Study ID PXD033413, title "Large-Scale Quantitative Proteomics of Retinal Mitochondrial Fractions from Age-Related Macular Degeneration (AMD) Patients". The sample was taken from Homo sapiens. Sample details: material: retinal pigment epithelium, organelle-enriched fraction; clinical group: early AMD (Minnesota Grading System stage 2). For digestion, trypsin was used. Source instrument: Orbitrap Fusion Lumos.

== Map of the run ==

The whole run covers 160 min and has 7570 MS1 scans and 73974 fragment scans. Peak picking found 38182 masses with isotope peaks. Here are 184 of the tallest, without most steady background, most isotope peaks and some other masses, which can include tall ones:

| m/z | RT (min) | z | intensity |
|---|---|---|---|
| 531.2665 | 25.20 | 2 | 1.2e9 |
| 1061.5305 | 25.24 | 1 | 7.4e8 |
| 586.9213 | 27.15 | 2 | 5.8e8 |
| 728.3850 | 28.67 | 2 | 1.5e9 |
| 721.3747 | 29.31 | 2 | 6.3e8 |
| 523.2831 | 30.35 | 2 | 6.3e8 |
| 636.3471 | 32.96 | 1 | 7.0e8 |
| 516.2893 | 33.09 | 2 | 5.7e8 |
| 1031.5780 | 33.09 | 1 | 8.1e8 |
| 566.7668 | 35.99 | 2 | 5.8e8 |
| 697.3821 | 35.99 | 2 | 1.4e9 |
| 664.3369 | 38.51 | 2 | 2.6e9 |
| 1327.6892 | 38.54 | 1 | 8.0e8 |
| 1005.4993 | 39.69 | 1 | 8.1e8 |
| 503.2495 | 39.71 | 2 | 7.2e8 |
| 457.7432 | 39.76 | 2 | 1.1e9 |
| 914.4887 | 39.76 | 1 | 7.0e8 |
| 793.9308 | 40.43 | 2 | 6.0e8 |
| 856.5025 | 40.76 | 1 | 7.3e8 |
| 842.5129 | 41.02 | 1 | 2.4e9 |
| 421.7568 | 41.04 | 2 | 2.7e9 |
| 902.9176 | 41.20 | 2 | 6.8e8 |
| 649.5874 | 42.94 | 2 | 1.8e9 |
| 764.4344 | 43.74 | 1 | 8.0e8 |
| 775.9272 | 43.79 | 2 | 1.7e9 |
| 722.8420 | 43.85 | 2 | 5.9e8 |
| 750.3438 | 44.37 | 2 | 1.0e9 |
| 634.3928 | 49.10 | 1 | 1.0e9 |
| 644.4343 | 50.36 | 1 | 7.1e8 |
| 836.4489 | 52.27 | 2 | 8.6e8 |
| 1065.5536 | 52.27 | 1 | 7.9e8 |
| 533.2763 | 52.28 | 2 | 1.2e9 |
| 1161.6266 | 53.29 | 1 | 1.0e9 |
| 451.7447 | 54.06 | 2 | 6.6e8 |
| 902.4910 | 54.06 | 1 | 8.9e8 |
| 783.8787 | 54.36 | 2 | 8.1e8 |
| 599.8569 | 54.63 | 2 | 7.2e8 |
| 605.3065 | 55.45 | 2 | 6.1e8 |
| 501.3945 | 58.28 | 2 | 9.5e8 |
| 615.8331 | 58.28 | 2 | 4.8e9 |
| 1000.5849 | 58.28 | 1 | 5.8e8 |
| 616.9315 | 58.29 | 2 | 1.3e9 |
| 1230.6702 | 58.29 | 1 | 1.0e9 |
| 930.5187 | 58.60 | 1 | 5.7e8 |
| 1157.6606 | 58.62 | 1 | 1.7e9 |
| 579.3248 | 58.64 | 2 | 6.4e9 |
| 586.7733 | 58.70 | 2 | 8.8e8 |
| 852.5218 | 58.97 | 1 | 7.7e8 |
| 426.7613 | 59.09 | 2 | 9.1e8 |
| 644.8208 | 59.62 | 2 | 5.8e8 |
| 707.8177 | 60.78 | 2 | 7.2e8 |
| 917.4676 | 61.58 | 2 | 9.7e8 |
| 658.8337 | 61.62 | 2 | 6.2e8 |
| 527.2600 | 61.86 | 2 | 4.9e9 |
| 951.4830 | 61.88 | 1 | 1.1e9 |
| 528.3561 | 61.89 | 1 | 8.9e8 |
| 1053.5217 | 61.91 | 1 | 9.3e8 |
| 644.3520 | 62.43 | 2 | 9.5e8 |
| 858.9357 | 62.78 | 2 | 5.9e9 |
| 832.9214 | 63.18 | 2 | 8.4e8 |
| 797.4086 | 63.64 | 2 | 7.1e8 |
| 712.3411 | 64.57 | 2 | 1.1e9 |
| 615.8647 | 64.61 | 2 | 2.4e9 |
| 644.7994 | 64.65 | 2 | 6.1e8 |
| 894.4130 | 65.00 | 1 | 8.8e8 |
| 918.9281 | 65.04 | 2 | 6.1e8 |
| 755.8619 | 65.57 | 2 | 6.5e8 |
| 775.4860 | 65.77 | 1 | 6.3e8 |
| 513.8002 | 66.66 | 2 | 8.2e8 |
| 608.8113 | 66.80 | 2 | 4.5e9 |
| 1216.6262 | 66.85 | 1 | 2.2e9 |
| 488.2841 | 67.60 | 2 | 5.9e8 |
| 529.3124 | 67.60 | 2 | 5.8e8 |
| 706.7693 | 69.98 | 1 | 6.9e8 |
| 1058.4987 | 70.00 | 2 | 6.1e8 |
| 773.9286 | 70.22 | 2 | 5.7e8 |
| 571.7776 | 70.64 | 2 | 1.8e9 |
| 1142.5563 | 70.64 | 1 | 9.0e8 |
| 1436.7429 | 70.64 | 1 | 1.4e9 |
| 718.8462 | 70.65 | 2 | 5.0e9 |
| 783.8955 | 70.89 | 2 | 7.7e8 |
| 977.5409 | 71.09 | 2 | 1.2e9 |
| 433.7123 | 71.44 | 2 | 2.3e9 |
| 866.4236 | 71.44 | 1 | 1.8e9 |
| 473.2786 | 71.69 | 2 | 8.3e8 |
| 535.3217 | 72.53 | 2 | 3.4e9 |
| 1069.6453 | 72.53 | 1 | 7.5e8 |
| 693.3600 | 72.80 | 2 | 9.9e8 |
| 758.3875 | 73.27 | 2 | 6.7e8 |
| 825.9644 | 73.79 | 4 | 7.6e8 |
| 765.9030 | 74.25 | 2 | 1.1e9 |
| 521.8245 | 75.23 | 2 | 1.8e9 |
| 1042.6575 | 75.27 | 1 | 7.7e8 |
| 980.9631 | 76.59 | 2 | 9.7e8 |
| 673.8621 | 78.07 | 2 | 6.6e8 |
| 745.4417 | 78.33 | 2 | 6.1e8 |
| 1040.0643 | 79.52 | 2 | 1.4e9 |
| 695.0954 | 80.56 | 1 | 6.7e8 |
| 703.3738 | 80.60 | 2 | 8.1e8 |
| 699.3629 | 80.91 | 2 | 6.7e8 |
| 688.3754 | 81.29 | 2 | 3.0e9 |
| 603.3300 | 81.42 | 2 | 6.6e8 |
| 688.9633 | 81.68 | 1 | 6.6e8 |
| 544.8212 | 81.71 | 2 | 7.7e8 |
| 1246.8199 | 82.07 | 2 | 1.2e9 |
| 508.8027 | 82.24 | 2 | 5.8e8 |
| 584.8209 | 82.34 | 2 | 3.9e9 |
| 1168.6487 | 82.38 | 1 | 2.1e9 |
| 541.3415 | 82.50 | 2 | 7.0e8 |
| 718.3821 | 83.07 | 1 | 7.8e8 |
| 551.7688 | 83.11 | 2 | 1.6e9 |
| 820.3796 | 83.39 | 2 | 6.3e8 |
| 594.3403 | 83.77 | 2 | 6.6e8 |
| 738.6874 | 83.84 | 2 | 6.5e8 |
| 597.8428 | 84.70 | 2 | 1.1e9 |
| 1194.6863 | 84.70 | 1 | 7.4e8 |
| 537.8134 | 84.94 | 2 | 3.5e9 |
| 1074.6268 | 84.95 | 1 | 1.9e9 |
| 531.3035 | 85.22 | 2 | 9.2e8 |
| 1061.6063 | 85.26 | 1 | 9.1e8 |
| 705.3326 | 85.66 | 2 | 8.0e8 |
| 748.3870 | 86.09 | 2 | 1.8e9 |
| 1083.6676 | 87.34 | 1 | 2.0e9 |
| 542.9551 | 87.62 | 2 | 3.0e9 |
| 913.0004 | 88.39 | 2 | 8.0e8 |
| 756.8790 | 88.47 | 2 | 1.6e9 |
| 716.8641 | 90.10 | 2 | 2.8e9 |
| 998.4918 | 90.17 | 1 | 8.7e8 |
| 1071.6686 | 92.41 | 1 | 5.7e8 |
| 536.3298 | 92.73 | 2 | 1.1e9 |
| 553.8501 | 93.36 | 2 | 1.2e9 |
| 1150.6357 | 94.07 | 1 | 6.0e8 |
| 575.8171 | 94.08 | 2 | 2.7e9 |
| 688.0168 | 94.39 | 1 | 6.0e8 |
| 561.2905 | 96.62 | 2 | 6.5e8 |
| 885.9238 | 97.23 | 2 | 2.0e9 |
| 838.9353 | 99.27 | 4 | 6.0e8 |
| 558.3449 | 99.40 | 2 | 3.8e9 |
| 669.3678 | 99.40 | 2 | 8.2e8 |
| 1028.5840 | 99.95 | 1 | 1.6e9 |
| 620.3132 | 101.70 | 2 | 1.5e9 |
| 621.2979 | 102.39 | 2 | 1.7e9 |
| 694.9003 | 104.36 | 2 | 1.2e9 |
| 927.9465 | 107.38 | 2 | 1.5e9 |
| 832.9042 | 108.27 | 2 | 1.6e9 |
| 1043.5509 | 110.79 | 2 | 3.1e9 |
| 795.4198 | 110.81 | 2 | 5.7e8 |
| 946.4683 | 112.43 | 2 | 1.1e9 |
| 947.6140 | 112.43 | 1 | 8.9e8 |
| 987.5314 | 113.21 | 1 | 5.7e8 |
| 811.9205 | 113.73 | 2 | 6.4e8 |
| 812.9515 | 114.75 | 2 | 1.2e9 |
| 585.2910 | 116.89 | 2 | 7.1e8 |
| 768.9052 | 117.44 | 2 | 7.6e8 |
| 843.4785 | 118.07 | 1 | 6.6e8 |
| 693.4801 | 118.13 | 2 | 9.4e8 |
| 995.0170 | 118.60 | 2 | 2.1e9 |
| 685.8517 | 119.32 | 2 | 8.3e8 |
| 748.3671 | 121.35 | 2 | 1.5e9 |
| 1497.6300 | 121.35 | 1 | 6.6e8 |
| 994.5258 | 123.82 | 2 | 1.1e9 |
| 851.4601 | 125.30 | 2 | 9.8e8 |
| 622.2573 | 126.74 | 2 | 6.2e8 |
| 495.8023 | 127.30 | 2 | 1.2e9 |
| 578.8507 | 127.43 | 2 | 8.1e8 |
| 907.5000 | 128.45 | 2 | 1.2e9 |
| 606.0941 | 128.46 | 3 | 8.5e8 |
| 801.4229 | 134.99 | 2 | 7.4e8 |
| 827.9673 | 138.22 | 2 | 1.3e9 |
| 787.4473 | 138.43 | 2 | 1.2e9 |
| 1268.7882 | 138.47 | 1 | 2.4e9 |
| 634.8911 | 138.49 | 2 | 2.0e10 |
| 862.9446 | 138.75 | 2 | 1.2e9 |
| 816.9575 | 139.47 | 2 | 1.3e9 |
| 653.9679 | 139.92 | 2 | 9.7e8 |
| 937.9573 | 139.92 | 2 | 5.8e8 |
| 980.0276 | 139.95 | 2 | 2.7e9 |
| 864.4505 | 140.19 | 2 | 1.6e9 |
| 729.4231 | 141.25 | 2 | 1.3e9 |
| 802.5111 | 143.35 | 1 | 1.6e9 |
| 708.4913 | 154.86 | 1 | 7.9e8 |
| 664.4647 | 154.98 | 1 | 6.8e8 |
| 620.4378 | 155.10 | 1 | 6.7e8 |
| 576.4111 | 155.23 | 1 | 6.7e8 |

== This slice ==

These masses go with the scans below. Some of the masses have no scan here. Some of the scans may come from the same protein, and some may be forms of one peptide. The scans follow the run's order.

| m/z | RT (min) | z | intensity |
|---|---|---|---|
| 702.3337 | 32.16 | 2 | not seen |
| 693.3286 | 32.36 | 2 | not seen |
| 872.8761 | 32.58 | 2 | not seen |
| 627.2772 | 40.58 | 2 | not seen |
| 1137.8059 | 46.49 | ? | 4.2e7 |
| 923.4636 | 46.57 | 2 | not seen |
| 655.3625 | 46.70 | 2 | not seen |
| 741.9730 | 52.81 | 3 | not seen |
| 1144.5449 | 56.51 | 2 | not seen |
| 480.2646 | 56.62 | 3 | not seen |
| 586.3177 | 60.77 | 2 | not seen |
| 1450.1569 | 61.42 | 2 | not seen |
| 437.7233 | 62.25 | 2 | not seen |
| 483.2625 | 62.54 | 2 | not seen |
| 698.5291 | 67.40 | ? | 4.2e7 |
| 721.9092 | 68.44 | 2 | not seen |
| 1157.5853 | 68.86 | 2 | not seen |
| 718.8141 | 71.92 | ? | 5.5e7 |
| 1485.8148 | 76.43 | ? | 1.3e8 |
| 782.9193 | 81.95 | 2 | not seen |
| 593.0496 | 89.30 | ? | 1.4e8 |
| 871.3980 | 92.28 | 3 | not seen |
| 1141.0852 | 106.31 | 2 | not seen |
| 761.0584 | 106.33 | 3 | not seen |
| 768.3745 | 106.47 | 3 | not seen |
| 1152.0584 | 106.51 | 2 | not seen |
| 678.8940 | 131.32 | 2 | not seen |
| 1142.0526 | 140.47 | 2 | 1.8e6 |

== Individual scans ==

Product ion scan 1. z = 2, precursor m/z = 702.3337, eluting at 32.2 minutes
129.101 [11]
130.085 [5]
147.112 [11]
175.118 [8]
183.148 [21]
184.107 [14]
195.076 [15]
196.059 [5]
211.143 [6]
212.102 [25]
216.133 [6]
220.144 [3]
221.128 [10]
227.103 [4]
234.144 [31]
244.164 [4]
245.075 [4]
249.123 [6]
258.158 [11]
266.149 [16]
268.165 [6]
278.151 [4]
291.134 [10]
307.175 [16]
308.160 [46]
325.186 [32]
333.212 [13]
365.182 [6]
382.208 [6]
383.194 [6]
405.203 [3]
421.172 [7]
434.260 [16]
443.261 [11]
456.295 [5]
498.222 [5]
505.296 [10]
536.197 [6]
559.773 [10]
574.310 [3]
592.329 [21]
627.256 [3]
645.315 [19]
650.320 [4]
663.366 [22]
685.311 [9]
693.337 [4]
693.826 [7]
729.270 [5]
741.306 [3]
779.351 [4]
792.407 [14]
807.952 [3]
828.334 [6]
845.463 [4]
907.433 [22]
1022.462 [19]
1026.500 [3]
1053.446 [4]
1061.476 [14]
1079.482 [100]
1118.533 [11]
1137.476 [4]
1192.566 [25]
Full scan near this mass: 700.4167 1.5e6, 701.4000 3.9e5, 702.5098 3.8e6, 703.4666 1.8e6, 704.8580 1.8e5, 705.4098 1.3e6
Suggested sequence: NPLGDDEASATVSK
Reliability: 99%
Protein: Rhodopsin (RHO, P08100)
Assigned peaks:
* 147.112 = y(1)+
* 234.144 = y(2)+
* 333.212 = y(3)+
* 434.260 = y(4)+
* 505.296 = y(5)+
* 592.329 = y(6)+
* 663.366 = y(7)+
* 792.407 = y(8)+
* 907.433 = y(9)+
* 1022.462 = y(10)+
* 1079.482 = y(11)+
* 1192.566 = y(12)+
* 645.315 = y(13)++
* 212.102 = b(2)+
* 325.186 = b(3)+
* 382.208 = b(4)+
* 741.306 = b(7)+
* 129.101 = y(1)-H2O+
* 130.085 = y(1)-NH3+
* 216.133 = y(2)-H2O+
* 1061.476 = y(11)-H2O+
* 195.076 = b(2)-NH3+
* 307.175 = b(3)-H2O+
* 308.160 = b(3)-NH3+
* 365.182 = b(4)-NH3+
* 1053.446 = b(11)-H2O+
* 184.107 = a(2)+
* 693.826 = precursor-NH3++
* 183.148 = internal PL-CO
* 211.143 = internal PL
* 245.075 = internal DE
* 268.165 = internal PLG
* 383.194 = internal PLGD
* 627.256 = internal PLGDDE

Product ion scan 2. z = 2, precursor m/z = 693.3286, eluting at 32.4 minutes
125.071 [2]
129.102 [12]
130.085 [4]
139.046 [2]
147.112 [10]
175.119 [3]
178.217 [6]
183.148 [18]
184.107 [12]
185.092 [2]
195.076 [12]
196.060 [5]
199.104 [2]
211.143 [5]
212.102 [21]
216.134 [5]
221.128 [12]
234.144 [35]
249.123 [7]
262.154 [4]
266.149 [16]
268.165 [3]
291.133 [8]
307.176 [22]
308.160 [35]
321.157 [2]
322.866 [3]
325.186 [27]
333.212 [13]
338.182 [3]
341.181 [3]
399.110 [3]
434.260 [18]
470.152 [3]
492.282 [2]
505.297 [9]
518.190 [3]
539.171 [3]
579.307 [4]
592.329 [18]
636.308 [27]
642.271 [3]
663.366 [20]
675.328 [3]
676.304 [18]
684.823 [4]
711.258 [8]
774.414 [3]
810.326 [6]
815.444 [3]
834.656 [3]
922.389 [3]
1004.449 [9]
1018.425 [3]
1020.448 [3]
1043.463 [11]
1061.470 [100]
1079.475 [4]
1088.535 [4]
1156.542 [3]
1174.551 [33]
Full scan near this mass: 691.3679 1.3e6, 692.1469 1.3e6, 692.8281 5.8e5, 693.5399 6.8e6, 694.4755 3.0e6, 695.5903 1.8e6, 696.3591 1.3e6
Suggested sequence: NPLGDD[-18.0106]EASATVSK
Reliability: 40%
Also possible: NPLGD[-18.0106]DEASATVSK (40%); NPLGDDE[-18.0106]ASATVSK (10%)
Protein: Rhodopsin (RHO, P08100)
Assigned peaks under the best match:
* 147.112 = y(1)+
* 234.144 = y(2)+
* 333.212 = y(3)+
* 434.260 = y(4)+
* 505.297 = y(5)+
* 592.329 = y(6)+
* 663.366 = y(7)+
* 1004.449 = y(10)+
* 1061.470 = y(11)+
* 1174.551 = y(12)+
* 636.308 = y(13)++
* 212.102 = b(2)+
* 325.186 = b(3)+
* 129.102 = y(1)-H2O+
* 130.085 = y(1)-NH3+
* 216.134 = y(2)-H2O+
* 1043.463 = y(11)-H2O+
* 1156.542 = y(12)-H2O+
* 195.076 = b(2)-NH3+
* 307.176 = b(3)-H2O+
* 308.160 = b(3)-NH3+
* 184.107 = a(2)+
* 183.148 = internal PL-CO
* 211.143 = internal PL
* 268.165 = internal PLG

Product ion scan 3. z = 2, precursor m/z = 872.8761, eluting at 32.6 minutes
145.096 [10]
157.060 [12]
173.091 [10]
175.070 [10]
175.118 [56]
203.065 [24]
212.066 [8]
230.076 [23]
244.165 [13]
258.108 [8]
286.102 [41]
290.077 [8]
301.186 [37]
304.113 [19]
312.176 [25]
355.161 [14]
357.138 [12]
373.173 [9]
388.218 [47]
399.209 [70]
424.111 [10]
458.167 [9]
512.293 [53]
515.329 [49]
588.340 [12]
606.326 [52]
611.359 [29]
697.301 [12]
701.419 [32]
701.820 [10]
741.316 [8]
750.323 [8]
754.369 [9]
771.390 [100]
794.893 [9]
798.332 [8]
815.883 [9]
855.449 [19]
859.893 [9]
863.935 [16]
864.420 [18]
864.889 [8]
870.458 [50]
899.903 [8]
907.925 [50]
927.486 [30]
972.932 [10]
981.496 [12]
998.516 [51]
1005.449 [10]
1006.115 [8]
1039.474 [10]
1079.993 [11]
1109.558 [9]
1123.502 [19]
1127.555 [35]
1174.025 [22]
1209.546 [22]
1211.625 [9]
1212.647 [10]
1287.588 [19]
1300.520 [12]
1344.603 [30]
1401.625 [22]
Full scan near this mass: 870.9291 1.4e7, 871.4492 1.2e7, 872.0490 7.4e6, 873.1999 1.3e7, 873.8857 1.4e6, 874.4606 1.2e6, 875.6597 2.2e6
Suggested sequence: DNNGGC[+57.0215]EQVC[+57.0215]VLSHR
Reliability: 99%
Protein: Low-density lipoprotein receptor-related protein 2 (LRP2, P98164)
Assigned peaks:
* 175.118 = y(1)+
* 312.176 = y(2)+
* 399.209 = y(3)+
* 512.293 = y(4)+
* 611.359 = y(5)+
* 771.390 = y(6)+
* 870.458 = y(7)+
* 998.516 = y(8)+
* 1127.555 = y(9)+
* 1287.588 = y(10)+
* 1344.603 = y(11)+
* 1401.625 = y(12)+
* 230.076 = b(2)+
* 754.369 = y(6)-NH3+
* 981.496 = y(8)-NH3+
* 1109.558 = y(9)-H2O+
* 212.066 = b(2)-H2O+
* 258.108 = internal EQ
* 290.077 = internal C[+57.0215]E

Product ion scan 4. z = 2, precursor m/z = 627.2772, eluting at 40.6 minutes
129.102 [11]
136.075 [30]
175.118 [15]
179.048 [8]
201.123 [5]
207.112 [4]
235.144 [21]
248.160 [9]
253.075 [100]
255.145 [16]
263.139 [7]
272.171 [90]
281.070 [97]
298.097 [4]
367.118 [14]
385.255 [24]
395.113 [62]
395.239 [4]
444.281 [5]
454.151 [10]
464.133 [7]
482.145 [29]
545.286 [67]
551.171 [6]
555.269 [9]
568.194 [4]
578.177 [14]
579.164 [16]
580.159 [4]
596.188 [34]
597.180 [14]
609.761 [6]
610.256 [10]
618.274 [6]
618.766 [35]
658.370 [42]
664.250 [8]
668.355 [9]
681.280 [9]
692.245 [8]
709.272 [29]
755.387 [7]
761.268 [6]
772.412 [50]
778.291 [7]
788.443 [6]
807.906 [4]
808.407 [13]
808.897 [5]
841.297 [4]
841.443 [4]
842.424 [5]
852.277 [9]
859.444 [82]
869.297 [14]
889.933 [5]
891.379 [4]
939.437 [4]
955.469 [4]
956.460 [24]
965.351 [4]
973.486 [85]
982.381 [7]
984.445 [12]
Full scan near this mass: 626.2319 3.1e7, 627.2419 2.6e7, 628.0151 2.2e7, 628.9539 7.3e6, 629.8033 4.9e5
Suggested sequence: C[+39.9949]HNSNIC[+57.0215]IPR
Reliability: 75%
Protein: Low-density lipoprotein receptor-related protein 2 (LRP2, P98164), if the peptide is right
Assigned peaks:
* 175.118 = y(1)+
* 272.171 = y(2)+
* 385.255 = y(3)+
* 545.286 = y(4)+
* 658.370 = y(5)+
* 772.412 = y(6)+
* 859.444 = y(7)+
* 973.486 = y(8)+
* 281.070 = b(2)+
* 395.113 = b(3)+
* 482.145 = b(4)+
* 596.188 = b(5)+
* 709.272 = b(6)+
* 869.297 = b(7)+
* 982.381 = b(8)+
* 255.145 = y(2)-NH3+
* 755.387 = y(6)-NH3+
* 842.424 = y(7)-NH3+
* 955.469 = y(8)-H2O+
* 956.460 = y(8)-NH3+
* 464.133 = b(4)-H2O+
* 578.177 = b(5)-H2O+
* 579.164 = b(5)-NH3+
* 692.245 = b(6)-NH3+
* 852.277 = b(7)-NH3+
* 965.351 = b(8)-NH3+
* 253.075 = a(2)+
* 367.118 = a(3)+
* 454.151 = a(4)+
* 568.194 = a(5)+
* 681.280 = a(6)+
* 618.274 = precursor-H2O++
* 618.766 = precursor-NH3++

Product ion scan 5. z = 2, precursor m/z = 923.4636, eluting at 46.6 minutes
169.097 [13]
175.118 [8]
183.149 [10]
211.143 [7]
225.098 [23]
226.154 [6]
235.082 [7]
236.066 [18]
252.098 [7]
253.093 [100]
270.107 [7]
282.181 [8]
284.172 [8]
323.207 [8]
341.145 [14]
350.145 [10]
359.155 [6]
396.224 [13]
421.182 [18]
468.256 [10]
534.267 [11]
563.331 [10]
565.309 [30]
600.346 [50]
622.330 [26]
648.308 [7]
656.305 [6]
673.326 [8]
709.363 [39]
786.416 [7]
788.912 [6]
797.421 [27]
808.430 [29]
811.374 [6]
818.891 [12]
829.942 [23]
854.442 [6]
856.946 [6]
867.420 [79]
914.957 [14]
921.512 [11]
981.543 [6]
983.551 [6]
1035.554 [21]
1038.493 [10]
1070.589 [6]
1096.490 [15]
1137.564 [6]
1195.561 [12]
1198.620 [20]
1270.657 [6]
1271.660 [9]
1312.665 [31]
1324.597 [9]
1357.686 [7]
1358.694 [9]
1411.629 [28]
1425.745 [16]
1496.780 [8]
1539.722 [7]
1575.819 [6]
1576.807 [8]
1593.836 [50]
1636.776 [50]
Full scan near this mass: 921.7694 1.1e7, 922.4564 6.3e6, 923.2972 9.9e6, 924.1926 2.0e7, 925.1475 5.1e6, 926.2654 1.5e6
Suggested sequence: DHPALNYNIVSGPPSHK
Reliability: 99%
Protein: Serine palmitoyltransferase 1 (SPTLC1, O15269)
Assigned peaks:
* 284.172 = y(2)+
* 468.256 = y(4)+
* 565.309 = y(5)+
* 622.330 = y(6)+
* 709.363 = y(7)+
* 808.430 = y(8)+
* 921.512 = y(9)+
* 1035.554 = y(10)+
* 1198.620 = y(11)+
* 1312.665 = y(12)+
* 1425.745 = y(13)+
* 1496.780 = y(14)+
* 1593.836 = y(15)+
* 797.421 = y(15)++
* 253.093 = b(2)+
* 350.145 = b(3)+
* 421.182 = b(4)+
* 534.267 = b(5)+
* 648.308 = b(6)+
* 811.374 = b(7)+
* 1038.493 = b(9)+
* 1137.564 = b(10)+
* 1575.819 = y(15)-H2O+
* 1576.807 = y(15)-NH3+
* 788.912 = y(15)-NH3++
* 856.946 = y(16)-H2O++
* 235.082 = b(2)-H2O+
* 225.098 = a(2)+
* 914.957 = precursor-NH3++
* 169.097 = internal PA
* 282.181 = internal PAL
* 396.224 = internal PALN
* 673.326 = internal PALNYN
Likely interfering peptide: LPPKSEVSSDEDIQFR [z=2] - y(1)+ 175.118, b(2)+ 211.143, y(4)+ 563.331, y(9)+ 1096.490, y(10)+ 1195.561, y(11)+ 1324.597, y(12)+ 1411.629, y(13)+ 1539.722, y(14)+ 1636.776

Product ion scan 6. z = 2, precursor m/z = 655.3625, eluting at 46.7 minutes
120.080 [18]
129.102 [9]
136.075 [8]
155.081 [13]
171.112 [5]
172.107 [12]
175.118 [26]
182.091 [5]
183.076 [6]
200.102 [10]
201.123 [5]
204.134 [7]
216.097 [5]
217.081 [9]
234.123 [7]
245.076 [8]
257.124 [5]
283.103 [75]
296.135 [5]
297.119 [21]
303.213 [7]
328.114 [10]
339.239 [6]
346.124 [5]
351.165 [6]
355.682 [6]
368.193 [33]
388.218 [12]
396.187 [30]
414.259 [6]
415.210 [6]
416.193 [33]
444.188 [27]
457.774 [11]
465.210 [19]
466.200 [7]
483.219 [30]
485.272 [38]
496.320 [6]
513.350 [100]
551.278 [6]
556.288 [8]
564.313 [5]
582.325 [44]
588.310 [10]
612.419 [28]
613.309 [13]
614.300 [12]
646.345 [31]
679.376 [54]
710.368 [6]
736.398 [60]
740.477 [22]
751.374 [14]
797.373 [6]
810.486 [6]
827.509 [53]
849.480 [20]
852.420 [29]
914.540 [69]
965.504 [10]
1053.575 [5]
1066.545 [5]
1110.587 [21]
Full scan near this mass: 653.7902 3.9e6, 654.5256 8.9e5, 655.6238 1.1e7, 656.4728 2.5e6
Suggested sequence: [-17.0265]-QGNLSSQVPLKR
Reliability: 99%
Protein: DNA-dependent protein kinase catalytic subunit (PRKDC, P78527)
Assigned peaks:
* 175.118 = y(1)+
* 303.213 = y(2)+
* 513.350 = y(4)+
* 612.419 = y(5)+
* 740.477 = y(6)+
* 827.509 = y(7)+
* 414.259 = y(7)++
* 914.540 = y(8)+
* 457.774 = y(8)++
* 283.103 = b(3)+
* 396.187 = b(4)+
* 483.219 = b(5)+
* 797.373 = b(8)+
* 496.320 = y(4)-NH3+
* 810.486 = y(7)-NH3+
* 465.210 = b(5)-H2O+
* 368.193 = a(4)+
* 201.123 = internal LS
* 216.097 = internal SQ
* 339.239 = internal PLK
Likely interfering peptide: QAGGFLGPPPPSGK [z=2] - b(2)+ 200.102, y(2)+ 204.134, b(3)+ 257.124, y(4)+ 388.218, y(5)+ 485.272, y(6)+ 582.325, y(7)+ 679.376, y(8)+ 736.398, y(9)+ 849.480, y(11)+ 1053.575, y(12)+ 1110.587

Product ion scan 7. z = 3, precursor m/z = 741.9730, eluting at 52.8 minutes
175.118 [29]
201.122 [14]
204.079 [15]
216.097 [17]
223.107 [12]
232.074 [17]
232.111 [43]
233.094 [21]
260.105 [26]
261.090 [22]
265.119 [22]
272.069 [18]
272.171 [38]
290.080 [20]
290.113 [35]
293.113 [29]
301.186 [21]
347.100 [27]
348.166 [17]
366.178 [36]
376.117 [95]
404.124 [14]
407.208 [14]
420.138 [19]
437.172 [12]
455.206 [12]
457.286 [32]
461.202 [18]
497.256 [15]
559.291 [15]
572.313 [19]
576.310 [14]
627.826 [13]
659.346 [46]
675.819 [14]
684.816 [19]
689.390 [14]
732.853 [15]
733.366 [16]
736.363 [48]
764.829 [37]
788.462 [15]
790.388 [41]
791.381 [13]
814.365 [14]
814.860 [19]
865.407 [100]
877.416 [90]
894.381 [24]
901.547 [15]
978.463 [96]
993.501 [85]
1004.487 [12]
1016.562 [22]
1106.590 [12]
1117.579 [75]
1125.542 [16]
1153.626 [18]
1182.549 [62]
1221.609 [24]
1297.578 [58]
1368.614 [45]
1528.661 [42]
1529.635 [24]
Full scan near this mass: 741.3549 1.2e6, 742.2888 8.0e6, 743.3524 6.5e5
Suggested sequence: GSYEC[+57.0215]VC[+57.0215]ADGFTSMSDRPGK
Reliability: 99%
Protein: Low-density lipoprotein receptor-related protein 2 (LRP2, P98164)
Assigned peaks:
* 301.186 = y(3)+
* 457.286 = y(4)+
* 572.313 = y(5)+
* 659.346 = y(6)+
* 790.388 = y(7)+
* 877.416 = y(8)+
* 978.463 = y(9)+
* 1125.542 = y(10)+
* 1182.549 = y(11)+
* 1297.578 = y(12)+
* 1368.614 = y(13)+
* 684.816 = y(13)++
* 1528.661 = y(14)+
* 764.829 = y(14)++
* 814.365 = y(15)++
* 894.381 = y(16)++
* 437.172 = b(4)+
* 675.819 = y(13)-H2O++
* 290.113 = b(3)-H2O+
* 347.100 = internal C[+57.0215]AD
* 404.124 = internal C[+57.0215]ADG
* 420.138 = internal C[+57.0215]VC[+57.0215]
* 814.860 = y(15)++ 13C
Likely interfering peptide: MEDIKESIETMR [z=2] - y(1)+ 175.118, b(2)+ 261.090, b(3)+ 376.117, y(3)+ 407.208, y(6)+ 736.363, y(7)+ 865.407, y(8)+ 993.501, y(9)+ 1106.590, y(10)+ 1221.609

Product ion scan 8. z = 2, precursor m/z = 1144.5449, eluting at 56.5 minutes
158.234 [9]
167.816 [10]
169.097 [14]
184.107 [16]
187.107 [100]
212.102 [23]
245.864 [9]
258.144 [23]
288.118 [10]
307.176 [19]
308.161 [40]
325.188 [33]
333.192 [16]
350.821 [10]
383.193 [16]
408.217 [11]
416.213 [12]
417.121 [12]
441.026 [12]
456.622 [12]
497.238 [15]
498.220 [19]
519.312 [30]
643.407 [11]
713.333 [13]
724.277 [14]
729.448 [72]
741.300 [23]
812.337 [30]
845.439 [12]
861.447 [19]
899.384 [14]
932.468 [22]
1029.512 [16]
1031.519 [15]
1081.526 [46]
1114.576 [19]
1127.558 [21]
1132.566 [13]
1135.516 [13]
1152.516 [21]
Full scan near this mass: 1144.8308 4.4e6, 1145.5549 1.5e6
Relative to scan 1, the neutral mass is about 884.42 Da heavier. The peaks in common include that scan's b(2)+, b(3)+ and b(7)+. Moved by the same mass: scan 1's y(1)+ to 1031.519 (y(10)+ here).
Suggested sequence: NPLGDDEASATVSKTETSQVAPA
Reliability: 90%
Protein: Rhodopsin (RHO, P08100)
Assigned peaks:
* 187.107 = y(2)+
* 258.144 = y(3)+
* 1031.519 = y(10)+
* 212.102 = b(2)+
* 325.188 = b(3)+
* 497.238 = b(5)+
* 741.300 = b(7)+
* 812.337 = b(8)+
* 899.384 = b(9)+
* 169.097 = y(2)-H2O+
* 307.176 = b(3)-H2O+
* 308.161 = b(3)-NH3+
* 724.277 = b(7)-NH3+
* 1152.516 = b(12)-H2O+
* 184.107 = a(2)+
* 288.118 = internal EAS
* 383.193 = internal PLGD
* 416.213 = internal TSQV
* 498.220 = internal PLGDD

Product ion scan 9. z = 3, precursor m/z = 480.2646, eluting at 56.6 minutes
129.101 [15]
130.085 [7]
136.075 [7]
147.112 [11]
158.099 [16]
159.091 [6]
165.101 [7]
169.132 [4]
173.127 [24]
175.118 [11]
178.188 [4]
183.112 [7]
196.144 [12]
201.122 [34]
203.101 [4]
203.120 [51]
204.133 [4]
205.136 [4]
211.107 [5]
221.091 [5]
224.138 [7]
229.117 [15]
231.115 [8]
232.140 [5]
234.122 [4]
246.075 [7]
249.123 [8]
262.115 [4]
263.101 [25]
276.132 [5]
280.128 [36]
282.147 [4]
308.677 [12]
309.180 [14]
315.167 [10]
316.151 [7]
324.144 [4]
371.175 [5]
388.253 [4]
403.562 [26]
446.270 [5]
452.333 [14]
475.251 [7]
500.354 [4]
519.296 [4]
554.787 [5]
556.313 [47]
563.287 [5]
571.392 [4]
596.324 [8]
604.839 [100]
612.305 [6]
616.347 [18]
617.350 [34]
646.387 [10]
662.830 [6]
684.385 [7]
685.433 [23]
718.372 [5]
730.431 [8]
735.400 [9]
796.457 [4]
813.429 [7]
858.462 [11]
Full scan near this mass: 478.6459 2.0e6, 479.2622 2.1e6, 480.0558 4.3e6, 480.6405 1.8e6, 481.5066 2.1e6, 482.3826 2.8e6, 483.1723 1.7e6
Suggested sequence: MVPPRPDSLTGLR
Reliability: 99%
Protein: Plakophilin-4 (PKP4, Q99569)
Assigned peaks:
* 175.118 = y(1)+
* 446.270 = y(4)+
* 646.387 = y(6)+
* 858.462 = y(8)+
* 556.313 = y(10)++
* 604.839 = y(11)++
* 403.562 = y(11)+++
* 231.115 = b(2)+
* 596.324 = y(11)-NH3++
* 203.120 = a(2)+
* 316.151 = internal DSL
* 563.287 = internal PPRPD

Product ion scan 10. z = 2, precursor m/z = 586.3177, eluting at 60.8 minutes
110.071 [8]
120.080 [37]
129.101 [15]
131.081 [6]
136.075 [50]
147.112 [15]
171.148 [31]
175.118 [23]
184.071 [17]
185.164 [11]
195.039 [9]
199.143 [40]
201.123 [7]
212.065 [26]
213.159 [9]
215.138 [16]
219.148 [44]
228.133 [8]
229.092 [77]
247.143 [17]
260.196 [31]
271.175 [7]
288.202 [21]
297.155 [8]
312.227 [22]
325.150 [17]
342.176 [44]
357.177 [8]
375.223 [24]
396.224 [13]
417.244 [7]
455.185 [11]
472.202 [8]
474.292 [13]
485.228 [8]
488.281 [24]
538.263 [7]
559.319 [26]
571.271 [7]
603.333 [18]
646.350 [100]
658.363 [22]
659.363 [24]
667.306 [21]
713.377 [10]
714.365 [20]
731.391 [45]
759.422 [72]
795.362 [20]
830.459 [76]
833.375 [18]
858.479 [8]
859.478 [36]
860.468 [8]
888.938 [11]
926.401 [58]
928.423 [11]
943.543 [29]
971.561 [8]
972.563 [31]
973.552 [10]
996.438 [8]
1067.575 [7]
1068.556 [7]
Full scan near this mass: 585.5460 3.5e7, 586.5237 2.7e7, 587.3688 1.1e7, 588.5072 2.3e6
Suggested sequence: NNLVQEVDLK
Reliability: 99%
Protein: Low-density lipoprotein receptor-related protein 2 (LRP2, P98164)
Assigned peaks:
* 147.112 = y(1)+
* 260.196 = y(2)+
* 375.223 = y(3)+
* 474.292 = y(4)+
* 603.333 = y(5)+
* 731.391 = y(6)+
* 830.459 = y(7)+
* 943.543 = y(8)+
* 229.092 = b(2)+
* 342.176 = b(3)+
* 129.101 = y(1)-H2O+
* 713.377 = y(6)-H2O+
* 714.365 = y(6)-NH3+
* 212.065 = b(2)-NH3+
* 325.150 = b(3)-NH3+
* 357.177 = internal VQE
* 472.202 = internal QEVD
Likely interfering peptide: VFDKDGNGYISAAELR [z=3] - y(1)+ 175.118, b(2)+ 247.143, y(2)+ 288.202, y(3)+ 417.244, y(4)+ 488.281, y(5)+ 559.319, y(6)+ 646.350, b(8)+ 833.375, b(9)+ 996.438

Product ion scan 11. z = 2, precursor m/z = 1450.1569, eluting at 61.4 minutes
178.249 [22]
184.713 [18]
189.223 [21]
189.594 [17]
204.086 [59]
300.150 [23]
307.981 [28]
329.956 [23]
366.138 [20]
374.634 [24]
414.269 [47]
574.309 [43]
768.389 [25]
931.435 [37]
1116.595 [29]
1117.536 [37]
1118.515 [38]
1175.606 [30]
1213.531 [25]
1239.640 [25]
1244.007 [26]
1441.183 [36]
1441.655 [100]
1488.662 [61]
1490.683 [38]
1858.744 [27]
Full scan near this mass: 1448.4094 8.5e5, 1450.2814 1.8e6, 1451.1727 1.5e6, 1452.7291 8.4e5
Suggested sequence: GPNGASAGVAAQHSQC[+57.0215]FAAWYGHC[+57.0215]PGLK
Reliability: 60%
Protein: Pyruvate dehydrogenase E1 component subunit beta, mitochondrial (PDHB, P11177), if the peptide is right
Assigned peaks:
* 414.269 = y(4)+
* 574.309 = y(5)+
* 768.389 = y(7)+
* 931.435 = y(8)+
* 1117.536 = y(9)+
* 1118.515 = b(13)+
* 1441.183 = precursor-H2O++
* 1441.655 = precursor-NH3++

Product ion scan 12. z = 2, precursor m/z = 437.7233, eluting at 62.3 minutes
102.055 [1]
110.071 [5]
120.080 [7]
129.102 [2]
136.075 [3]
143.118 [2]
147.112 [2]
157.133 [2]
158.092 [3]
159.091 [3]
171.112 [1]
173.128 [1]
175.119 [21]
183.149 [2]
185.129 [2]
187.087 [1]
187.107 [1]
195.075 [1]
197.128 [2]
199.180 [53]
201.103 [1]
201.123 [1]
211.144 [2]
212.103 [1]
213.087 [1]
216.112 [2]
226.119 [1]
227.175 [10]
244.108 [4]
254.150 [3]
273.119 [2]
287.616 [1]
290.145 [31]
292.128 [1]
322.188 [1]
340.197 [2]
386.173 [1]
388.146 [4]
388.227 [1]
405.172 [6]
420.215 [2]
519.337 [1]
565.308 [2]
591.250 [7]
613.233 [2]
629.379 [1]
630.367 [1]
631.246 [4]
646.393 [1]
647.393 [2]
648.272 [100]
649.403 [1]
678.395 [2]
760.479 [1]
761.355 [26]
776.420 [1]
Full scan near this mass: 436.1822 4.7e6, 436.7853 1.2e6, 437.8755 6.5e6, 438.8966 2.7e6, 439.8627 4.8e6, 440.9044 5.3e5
Suggested sequence: LLGWDDR
Reliability: 99%
Protein: Protein THEM6 (THEM6, Q8WUY1)
Assigned peaks:
* 175.119 = y(1)+
* 290.145 = y(2)+
* 405.172 = y(3)+
* 591.250 = y(4)+
* 648.272 = y(5)+
* 761.355 = y(6)+
* 227.175 = b(2)+
* 158.092 = y(1)-NH3+
* 273.119 = y(2)-NH3+
* 388.146 = y(3)-NH3+
* 287.616 = y(4)-NH3++
* 631.246 = y(5)-NH3+
* 199.180 = a(2)+
* 143.118 = internal LG-CO
* 171.112 = internal LG
* 216.112 = internal GW-CO
* 244.108 = internal GW
* 159.091 = Imm-W

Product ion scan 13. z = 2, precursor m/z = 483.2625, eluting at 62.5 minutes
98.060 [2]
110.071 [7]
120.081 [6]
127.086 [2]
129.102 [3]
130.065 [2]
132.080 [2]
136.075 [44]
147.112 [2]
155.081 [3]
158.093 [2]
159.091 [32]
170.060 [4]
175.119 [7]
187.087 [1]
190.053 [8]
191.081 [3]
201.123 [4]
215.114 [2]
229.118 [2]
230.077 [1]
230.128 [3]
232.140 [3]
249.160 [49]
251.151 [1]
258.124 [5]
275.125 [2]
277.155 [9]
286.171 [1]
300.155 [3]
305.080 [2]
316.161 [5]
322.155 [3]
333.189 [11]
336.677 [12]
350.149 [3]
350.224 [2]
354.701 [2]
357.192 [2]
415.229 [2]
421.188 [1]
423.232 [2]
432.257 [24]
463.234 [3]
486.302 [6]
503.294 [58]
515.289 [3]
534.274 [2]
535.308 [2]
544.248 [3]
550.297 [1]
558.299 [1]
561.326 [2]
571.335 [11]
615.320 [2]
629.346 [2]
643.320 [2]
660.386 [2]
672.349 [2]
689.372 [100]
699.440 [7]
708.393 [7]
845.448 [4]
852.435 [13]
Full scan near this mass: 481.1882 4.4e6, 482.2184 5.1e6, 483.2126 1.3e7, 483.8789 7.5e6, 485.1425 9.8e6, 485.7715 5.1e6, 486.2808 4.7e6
Suggested sequence: LYWAVTGR
Reliability: 99%
Protein: Low-density lipoprotein receptor-related protein 2 (LRP2, P98164)
Assigned peaks:
* 175.119 = y(1)+
* 232.140 = y(2)+
* 333.189 = y(3)+
* 432.257 = y(4)+
* 503.294 = y(5)+
* 689.372 = y(6)+
* 852.435 = y(7)+
* 277.155 = b(2)+
* 463.234 = b(3)+
* 534.274 = b(4)+
* 158.093 = y(1)-NH3+
* 215.114 = y(2)-NH3+
* 316.161 = y(3)-NH3+
* 415.229 = y(4)-NH3+
* 672.349 = y(6)-NH3+
* 336.677 = y(6)-NH3++
* 249.160 = a(2)+
* 201.123 = internal VT
* 230.128 = internal WA-CO
* 258.124 = internal WA
* 322.155 = internal YW-CO
* 350.149 = internal YW
* 357.192 = internal WAV
* 421.188 = internal YWA
* 136.075 = Imm-Y
* 159.091 = Imm-W

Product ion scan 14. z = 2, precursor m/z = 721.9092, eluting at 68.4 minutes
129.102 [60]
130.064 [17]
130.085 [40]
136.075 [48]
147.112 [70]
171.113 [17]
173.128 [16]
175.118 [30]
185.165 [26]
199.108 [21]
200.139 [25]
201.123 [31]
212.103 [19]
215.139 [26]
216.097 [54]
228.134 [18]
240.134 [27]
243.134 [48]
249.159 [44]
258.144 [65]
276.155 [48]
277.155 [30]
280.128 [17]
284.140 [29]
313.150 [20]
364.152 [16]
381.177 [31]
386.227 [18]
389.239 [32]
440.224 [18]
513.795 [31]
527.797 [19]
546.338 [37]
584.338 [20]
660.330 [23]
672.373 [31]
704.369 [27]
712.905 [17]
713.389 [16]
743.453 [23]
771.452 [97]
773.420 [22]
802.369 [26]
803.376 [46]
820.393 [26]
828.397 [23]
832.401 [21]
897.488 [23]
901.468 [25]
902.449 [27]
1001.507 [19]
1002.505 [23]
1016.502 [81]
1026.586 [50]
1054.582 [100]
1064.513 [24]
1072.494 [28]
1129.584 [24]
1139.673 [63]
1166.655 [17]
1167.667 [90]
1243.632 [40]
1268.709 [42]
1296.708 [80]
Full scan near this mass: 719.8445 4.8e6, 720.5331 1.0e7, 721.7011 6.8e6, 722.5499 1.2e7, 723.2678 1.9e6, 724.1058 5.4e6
Suggested sequence: YLIRPQPWLEK
Reliability: 99%
Protein: Alpha-(1,6)-fucosyltransferase (FUT8, Q9BYC5)
Assigned peaks:
* 147.112 = y(1)+
* 276.155 = y(2)+
* 389.239 = y(3)+
* 672.373 = y(5)+
* 897.488 = y(7)+
* 1166.655 = y(9)+
* 277.155 = b(2)+
* 546.338 = b(4)+
* 771.452 = b(6)+
* 386.227 = b(6)++
* 1054.582 = b(8)+
* 527.797 = b(8)++
* 1167.667 = b(9)+
* 584.338 = b(9)++
* 1296.708 = b(10)+
* 129.102 = y(1)-H2O+
* 130.085 = y(1)-NH3+
* 258.144 = y(2)-H2O+
* 249.159 = a(2)+
* 743.453 = a(6)+
* 1026.586 = a(8)+
* 1139.673 = a(9)+
* 1268.709 = a(10)+
* 712.905 = precursor-H2O++
* 713.389 = precursor-NH3++
* 215.139 = internal LE-CO
* 243.134 = internal LE
* 284.140 = internal PW
* 136.075 = Imm-Y
Likely interfering peptide: TPNIDQLAEEGVR [z=2] - y(1)+ 175.118, b(2)+ 199.108, b(3)+ 313.150, y(6)+ 660.330, y(8)+ 901.468, y(9)+ 1016.502, y(10)+ 1129.584, y(11)+ 1243.632

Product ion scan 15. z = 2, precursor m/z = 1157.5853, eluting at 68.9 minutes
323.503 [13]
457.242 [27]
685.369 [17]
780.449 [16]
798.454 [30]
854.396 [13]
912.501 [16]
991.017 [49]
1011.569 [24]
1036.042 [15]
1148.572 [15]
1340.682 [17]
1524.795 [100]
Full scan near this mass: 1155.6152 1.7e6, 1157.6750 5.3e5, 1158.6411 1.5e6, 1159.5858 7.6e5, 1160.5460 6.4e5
Suggested sequence: GLYPGSSKPSPIYISSYSSPAR
Reliability: 60%
Protein: Plakophilin-4 (PKP4, Q99569), if the peptide is right
Assigned peaks:
* 854.396 = y(8)+
* 1340.682 = y(12)+
* 1524.795 = y(14)+
* 991.017 = y(19)++
* 1148.572 = precursor-H2O++
* 457.242 = internal PGSSK

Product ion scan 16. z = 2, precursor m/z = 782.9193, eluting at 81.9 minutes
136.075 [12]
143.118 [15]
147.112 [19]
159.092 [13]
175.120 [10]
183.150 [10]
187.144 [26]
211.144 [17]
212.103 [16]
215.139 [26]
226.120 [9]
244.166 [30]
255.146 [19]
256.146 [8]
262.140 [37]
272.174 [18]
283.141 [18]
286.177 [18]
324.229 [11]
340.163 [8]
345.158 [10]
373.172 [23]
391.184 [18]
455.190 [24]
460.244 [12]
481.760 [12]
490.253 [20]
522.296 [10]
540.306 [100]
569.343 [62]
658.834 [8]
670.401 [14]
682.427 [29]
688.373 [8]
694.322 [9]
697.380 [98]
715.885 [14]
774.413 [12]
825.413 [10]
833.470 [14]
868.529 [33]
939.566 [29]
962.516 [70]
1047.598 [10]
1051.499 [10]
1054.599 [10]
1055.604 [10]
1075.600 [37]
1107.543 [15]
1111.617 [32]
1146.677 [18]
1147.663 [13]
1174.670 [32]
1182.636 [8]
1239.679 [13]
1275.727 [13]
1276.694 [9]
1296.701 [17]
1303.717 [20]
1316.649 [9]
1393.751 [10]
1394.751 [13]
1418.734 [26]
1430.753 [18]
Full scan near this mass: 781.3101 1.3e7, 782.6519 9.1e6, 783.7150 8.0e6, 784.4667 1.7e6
Suggested sequence: RVIGPFYEIVEDK
Reliability: 99%
Protein: Acyl-CoA-binding domain-containing protein 5 (ACBD5, Q5T8D3)
Assigned peaks:
* 147.112 = y(1)+
* 262.140 = y(2)+
* 391.184 = y(3)+
* 490.253 = y(4)+
* 670.401 = b(6)+
* 833.470 = b(7)+
* 962.516 = b(8)+
* 481.760 = b(8)++
* 1075.600 = b(9)+
* 1174.670 = b(10)+
* 1303.717 = b(11)+
* 1418.734 = b(12)+
* 373.172 = y(3)-H2O+
* 1047.598 = a(9)+
* 1146.677 = a(10)+
* 774.413 = precursor-NH3++
* 136.075 = Imm-Y

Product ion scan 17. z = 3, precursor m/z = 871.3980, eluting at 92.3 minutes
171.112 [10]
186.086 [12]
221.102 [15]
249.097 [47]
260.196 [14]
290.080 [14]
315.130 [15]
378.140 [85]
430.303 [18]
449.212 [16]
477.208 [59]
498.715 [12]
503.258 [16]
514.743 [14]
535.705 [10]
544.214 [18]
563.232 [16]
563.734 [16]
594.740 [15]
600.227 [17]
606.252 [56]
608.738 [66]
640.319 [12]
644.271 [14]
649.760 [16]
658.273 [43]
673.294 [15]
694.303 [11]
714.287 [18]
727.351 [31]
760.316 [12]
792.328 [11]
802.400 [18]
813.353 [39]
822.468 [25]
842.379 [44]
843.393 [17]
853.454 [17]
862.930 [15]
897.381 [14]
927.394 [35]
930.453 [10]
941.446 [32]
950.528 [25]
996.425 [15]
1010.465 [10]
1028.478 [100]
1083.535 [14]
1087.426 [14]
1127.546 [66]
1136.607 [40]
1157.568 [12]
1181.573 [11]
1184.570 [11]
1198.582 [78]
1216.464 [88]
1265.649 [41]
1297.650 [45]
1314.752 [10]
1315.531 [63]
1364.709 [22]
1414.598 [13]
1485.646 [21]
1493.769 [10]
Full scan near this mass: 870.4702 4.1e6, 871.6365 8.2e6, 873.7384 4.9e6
Suggested sequence: ANEFHDVNC[+57.0215]EVVAVSVDSHFSHL
Reliability: 99%
Protein: Thioredoxin-dependent peroxide reductase, mitochondrial (PRDX3, P30048)
Assigned peaks:
* 503.258 = y(4)+
* 640.319 = y(5)+
* 727.351 = y(6)+
* 842.379 = y(7)+
* 941.446 = y(8)+
* 1028.478 = y(9)+
* 514.743 = y(9)++
* 1127.546 = y(10)+
* 1198.582 = y(11)+
* 1297.650 = y(12)+
* 843.393 = y(15)++
* 186.086 = b(2)+
* 315.130 = b(3)+
* 714.287 = b(6)+
* 813.353 = b(7)+
* 927.394 = b(8)+
* 1087.426 = b(9)+
* 544.214 = b(9)++
* 1216.464 = b(10)+
* 608.738 = b(10)++
* 1315.531 = b(11)+
* 658.273 = b(11)++
* 1414.598 = b(12)+
* 1485.646 = b(13)+
* 1010.465 = y(9)-H2O+
* 535.705 = b(9)-NH3++
* 600.227 = b(10)-NH3++
* 649.760 = b(11)-NH3++
* 171.112 = internal VA
* 290.080 = internal C[+57.0215]E

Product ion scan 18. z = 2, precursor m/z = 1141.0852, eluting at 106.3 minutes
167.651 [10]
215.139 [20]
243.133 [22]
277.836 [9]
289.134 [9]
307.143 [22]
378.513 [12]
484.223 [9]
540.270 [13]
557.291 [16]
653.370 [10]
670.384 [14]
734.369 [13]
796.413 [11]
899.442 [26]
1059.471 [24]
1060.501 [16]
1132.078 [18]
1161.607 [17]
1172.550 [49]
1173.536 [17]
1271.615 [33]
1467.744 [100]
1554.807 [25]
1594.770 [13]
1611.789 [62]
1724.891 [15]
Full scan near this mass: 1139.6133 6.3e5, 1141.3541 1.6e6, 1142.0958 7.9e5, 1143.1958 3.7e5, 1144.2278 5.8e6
Suggested sequence: EILSNLGSPVVLC[+57.0215]HNDLLC[+57.0215]K
Reliability: 99%
Protein: Ethanolamine kinase 1 (ETNK1, Q9HBU6)
Assigned peaks:
* 307.143 = y(2)+
* 899.442 = y(7)+
* 1059.471 = y(8)+
* 1172.550 = y(9)+
* 1271.615 = y(10)+
* 1467.744 = y(12)+
* 734.369 = y(12)++
* 1554.807 = y(13)+
* 1611.789 = y(14)+
* 1724.891 = y(15)+
* 243.133 = b(2)+
* 557.291 = b(5)+
* 670.384 = b(6)+
* 289.134 = y(2)-H2O+
* 1594.770 = y(14)-NH3+
* 540.270 = b(5)-NH3+
* 796.413 = b(8)-H2O+
* 215.139 = a(2)+
* 1132.078 = precursor-H2O++

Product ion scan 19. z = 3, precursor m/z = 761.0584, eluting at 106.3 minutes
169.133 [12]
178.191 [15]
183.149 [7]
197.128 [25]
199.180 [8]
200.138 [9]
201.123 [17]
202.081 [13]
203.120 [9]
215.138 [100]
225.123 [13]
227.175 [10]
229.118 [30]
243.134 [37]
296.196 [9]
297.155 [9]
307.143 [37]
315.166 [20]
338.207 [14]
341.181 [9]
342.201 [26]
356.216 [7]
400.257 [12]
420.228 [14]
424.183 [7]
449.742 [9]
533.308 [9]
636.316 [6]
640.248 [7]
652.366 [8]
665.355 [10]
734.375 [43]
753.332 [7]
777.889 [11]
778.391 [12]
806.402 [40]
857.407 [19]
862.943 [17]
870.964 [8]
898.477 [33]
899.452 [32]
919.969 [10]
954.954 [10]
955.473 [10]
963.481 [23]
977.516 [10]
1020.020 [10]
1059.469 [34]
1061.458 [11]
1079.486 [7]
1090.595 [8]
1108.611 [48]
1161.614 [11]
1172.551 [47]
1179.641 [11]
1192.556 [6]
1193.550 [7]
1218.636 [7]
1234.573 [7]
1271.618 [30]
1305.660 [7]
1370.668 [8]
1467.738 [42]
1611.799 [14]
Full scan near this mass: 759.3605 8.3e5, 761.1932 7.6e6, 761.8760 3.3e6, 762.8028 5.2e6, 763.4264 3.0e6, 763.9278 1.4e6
The same neutral mass as scan 18, in a different charge state and at about the same time. Recurring here: scan 18's b(2)+, y(2)+, y(8)+, y(9)+, y(10)+, y(12)+, y(12)++ and y(14)+.
Suggested sequence: EILSNLGSPVVLC[+57.0215]HNDLLC[+57.0215]K
Reliability: 99%
Protein: Ethanolamine kinase 1 (ETNK1, Q9HBU6)
Assigned peaks:
* 307.143 = y(2)+
* 420.228 = y(3)+
* 533.308 = y(4)+
* 1059.469 = y(8)+
* 1172.551 = y(9)+
* 1271.618 = y(10)+
* 636.316 = y(10)++
* 1467.738 = y(12)+
* 734.375 = y(12)++
* 777.889 = y(13)++
* 1611.799 = y(14)+
* 806.402 = y(14)++
* 862.943 = y(15)++
* 919.969 = y(16)++
* 963.481 = y(17)++
* 1020.020 = y(18)++
* 243.134 = b(2)+
* 356.216 = b(3)+
* 225.123 = b(2)-H2O+
* 338.207 = b(3)-H2O+
* 652.366 = b(6)-H2O+
* 215.138 = a(2)+
* 169.133 = internal PV-CO
* 197.128 = internal PV
* 199.180 = internal IL-CO
* 201.123 = internal LS
* 202.081 = internal SN
* 227.175 = internal IL
* 296.196 = internal PVV
* 297.155 = internal LSN-H2O
* 315.166 = internal LSN
* 341.181 = internal GSPV
* 778.391 = y(13)++ 13C
Likely interfering peptide: VELAPLPSWQPVGK [z=2] - b(2)+ 229.118, b(3)+ 342.201, y(4)+ 400.257, y(8)+ 898.477, y(10)+ 1108.611

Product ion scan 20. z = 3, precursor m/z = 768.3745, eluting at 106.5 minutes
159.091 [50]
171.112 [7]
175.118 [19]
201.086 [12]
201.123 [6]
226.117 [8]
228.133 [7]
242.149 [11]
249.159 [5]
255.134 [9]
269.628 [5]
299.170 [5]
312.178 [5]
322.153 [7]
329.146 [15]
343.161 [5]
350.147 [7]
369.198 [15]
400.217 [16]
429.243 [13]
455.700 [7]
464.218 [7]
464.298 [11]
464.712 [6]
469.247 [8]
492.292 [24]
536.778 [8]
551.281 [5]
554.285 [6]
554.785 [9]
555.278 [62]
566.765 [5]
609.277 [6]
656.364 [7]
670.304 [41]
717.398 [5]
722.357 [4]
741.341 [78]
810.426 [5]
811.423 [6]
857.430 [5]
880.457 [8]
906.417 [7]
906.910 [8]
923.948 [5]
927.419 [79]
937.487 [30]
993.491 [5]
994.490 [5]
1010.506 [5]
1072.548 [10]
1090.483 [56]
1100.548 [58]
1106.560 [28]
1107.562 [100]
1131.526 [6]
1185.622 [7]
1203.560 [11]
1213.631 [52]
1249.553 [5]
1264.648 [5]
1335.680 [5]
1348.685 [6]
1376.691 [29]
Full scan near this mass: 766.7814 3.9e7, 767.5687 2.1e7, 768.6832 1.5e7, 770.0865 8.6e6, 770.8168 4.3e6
Suggested sequence: GLALHPQYGYLYWADWGHR
Reliability: 99%
Protein: Low-density lipoprotein receptor-related protein 2 (LRP2, P98164)
Assigned peaks:
* 175.118 = y(1)+
* 312.178 = y(2)+
* 369.198 = y(3)+
* 555.278 = y(4)+
* 670.304 = y(5)+
* 741.341 = y(6)+
* 927.419 = y(7)+
* 464.218 = y(7)++
* 1090.483 = y(8)+
* 1203.560 = y(9)+
* 906.417 = y(14)++
* 171.112 = b(2)+
* 242.149 = b(3)+
* 492.292 = b(5)+
* 717.398 = b(7)+
* 880.457 = b(8)+
* 937.487 = b(9)+
* 469.247 = b(9)++
* 1100.548 = b(10)+
* 1213.631 = b(11)+
* 1376.691 = b(12)+
* 269.628 = y(4)-NH3++
* 455.700 = y(7)-NH3++
* 464.298 = a(5)+
* 1072.548 = a(10)+
* 226.117 = internal PQ
* 322.153 = internal YW-CO
* 350.147 = internal YW
* 159.091 = Imm-W

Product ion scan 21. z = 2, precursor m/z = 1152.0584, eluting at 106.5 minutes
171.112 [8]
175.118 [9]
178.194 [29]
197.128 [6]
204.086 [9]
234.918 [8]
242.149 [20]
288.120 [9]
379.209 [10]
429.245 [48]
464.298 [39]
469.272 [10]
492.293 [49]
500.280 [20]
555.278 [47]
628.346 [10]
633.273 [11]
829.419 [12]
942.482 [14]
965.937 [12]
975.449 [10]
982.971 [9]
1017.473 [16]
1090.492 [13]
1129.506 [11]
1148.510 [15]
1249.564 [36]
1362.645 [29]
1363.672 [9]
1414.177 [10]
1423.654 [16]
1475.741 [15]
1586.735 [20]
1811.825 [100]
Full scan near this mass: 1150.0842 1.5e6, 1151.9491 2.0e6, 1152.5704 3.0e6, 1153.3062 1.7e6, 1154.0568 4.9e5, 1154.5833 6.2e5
The same neutral mass as scan 20, in a different charge state and at about the same time. The peaks in common include scan 20's b(2)+, b(3)+, b(5)+, y(1)+, y(4)+ and y(8)+.
Suggested sequence: GLALHPQYGYLYWADWGHR
Reliability: 90%
Protein: Low-density lipoprotein receptor-related protein 2 (LRP2, P98164)
Assigned peaks:
* 175.118 = y(1)+
* 555.278 = y(4)+
* 1090.492 = y(8)+
* 1423.654 = y(11)+
* 1586.735 = y(12)+
* 1811.825 = y(14)+
* 171.112 = b(2)+
* 242.149 = b(3)+
* 492.293 = b(5)+
* 965.937 = y(15)-H2O++
* 464.298 = a(5)+

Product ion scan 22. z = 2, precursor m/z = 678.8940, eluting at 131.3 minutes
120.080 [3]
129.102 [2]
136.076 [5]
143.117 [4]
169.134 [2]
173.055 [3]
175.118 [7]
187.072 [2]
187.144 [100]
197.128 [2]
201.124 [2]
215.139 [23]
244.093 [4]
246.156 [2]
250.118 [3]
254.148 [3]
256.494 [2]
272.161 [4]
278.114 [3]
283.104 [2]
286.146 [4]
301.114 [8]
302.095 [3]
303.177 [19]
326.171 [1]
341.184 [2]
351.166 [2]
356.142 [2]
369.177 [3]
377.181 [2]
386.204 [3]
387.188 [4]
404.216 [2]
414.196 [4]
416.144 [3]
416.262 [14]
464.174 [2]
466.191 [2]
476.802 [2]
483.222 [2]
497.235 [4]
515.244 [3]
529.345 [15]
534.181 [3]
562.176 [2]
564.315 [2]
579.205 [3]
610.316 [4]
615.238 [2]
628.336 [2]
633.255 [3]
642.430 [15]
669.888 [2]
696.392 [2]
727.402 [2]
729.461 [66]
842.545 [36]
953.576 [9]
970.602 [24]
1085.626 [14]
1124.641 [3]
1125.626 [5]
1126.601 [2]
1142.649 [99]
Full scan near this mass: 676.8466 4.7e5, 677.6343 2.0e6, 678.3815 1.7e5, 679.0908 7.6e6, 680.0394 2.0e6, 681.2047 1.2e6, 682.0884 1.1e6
Suggested sequence: TLGDQLSLLLGAR
Reliability: 99%
Protein: C-type mannose receptor 2 (MRC2, Q9UBG0)
Assigned peaks:
* 175.118 = y(1)+
* 246.156 = y(2)+
* 303.177 = y(3)+
* 416.262 = y(4)+
* 529.345 = y(5)+
* 642.430 = y(6)+
* 729.461 = y(7)+
* 842.545 = y(8)+
* 970.602 = y(9)+
* 1085.626 = y(10)+
* 1142.649 = y(11)+
* 215.139 = b(2)+
* 272.161 = b(3)+
* 387.188 = b(4)+
* 515.244 = b(5)+
* 953.576 = y(9)-NH3+
* 476.802 = y(9)-H2O++
* 1124.641 = y(11)-H2O+
* 1125.626 = y(11)-NH3+
* 197.128 = b(2)-H2O+
* 254.148 = b(3)-H2O+
* 369.177 = b(4)-H2O+
* 497.235 = b(5)-H2O+
* 610.316 = b(6)-H2O+
* 187.144 = a(2)+
* 669.888 = precursor-H2O++
* 173.055 = internal GD
* 201.124 = internal LS
* 244.093 = internal DQ
* 301.114 = internal GDQ
* 414.196 = internal LGDQ

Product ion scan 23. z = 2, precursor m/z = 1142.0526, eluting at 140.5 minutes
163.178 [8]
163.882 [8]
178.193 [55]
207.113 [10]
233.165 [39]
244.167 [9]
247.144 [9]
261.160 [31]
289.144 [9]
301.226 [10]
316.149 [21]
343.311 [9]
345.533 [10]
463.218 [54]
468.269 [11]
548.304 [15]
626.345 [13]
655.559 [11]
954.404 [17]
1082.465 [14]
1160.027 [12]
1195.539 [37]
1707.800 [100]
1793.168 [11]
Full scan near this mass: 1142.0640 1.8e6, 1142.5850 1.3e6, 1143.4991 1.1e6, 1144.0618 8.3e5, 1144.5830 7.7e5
Suggested sequence: FLSDIPSSQILQEEMTWMK
Reliability: 90%
Protein: Ethanolamine kinase 1 (ETNK1, Q9HBU6)
Assigned peaks:
* 954.404 = y(7)+
* 1082.465 = y(8)+
* 1195.539 = y(9)+
* 1707.800 = y(14)+
* 261.160 = b(2)+
* 463.218 = b(4)+
* 233.165 = a(2)+
* 316.149 = internal LSD

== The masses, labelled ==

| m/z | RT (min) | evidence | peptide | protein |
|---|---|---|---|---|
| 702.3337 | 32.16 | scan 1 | NPLGDDEASATVSK | RHO |
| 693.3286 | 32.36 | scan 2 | NPLGDD[-18.0106]EASATVSK (site uncertain) | RHO |
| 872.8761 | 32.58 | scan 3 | DNNGGC[+57.0215]EQVC[+57.0215]VLSHR | LRP2 |
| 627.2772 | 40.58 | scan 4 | C[+39.9949]HNSNIC[+57.0215]IPR (uncertain) | LRP2, if the peptide is right |
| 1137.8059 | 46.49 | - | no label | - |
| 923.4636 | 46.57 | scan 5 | DHPALNYNIVSGPPSHK | SPTLC1 |
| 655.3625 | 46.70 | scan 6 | [-17.0265]-QGNLSSQVPLKR | PRKDC |
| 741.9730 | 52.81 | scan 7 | GSYEC[+57.0215]VC[+57.0215]ADGFTSMSDRPGK | LRP2 |
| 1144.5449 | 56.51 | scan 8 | NPLGDDEASATVSKTETSQVAPA | RHO |
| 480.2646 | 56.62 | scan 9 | MVPPRPDSLTGLR | PKP4 |
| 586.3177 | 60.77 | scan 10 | NNLVQEVDLK | LRP2 |
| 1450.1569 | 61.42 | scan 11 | GPNGASAGVAAQHSQC[+57.0215]FAAWYGHC[+57.0215]PGLK (uncertain) | PDHB, if the peptide is right |
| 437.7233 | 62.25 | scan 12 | LLGWDDR | THEM6 |
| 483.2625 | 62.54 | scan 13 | LYWAVTGR | LRP2 |
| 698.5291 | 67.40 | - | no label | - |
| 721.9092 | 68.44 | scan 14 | YLIRPQPWLEK | FUT8 |
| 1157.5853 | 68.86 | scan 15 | GLYPGSSKPSPIYISSYSSPAR (uncertain) | PKP4, if the peptide is right |
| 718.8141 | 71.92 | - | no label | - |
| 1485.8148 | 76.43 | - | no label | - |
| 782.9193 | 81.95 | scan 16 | RVIGPFYEIVEDK | ACBD5 |
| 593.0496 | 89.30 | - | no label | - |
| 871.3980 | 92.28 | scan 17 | ANEFHDVNC[+57.0215]EVVAVSVDSHFSHL | PRDX3 |
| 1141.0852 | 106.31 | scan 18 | EILSNLGSPVVLC[+57.0215]HNDLLC[+57.0215]K | ETNK1 |
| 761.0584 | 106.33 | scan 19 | EILSNLGSPVVLC[+57.0215]HNDLLC[+57.0215]K | ETNK1 |
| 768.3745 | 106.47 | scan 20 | GLALHPQYGYLYWADWGHR | LRP2 |
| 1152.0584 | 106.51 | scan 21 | GLALHPQYGYLYWADWGHR | LRP2 |
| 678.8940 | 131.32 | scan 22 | TLGDQLSLLLGAR | MRC2 |
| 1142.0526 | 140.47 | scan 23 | FLSDIPSSQILQEEMTWMK | ETNK1 |

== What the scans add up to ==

- Scans 1, 2 and 8: 2 peptides of Rhodopsin (RHO, P08100). These scans cover residues 326-348 of its 348 residues.
- Scans 3, 7, 10, 13, 20 and 21: 5 peptides of Low-density lipoprotein receptor-related protein 2 (LRP2, P98164). These scans cover residues 665-679, 1933-1940, 3325-3343, 4026-4045 and 4128-4137 of its 4655 residues. Scan 4 may belong here too.
- Scans 18, 19 and 23: 2 peptides of Ethanolamine kinase 1 (ETNK1, Q9HBU6). These scans cover residues 276-314 of its 452 residues.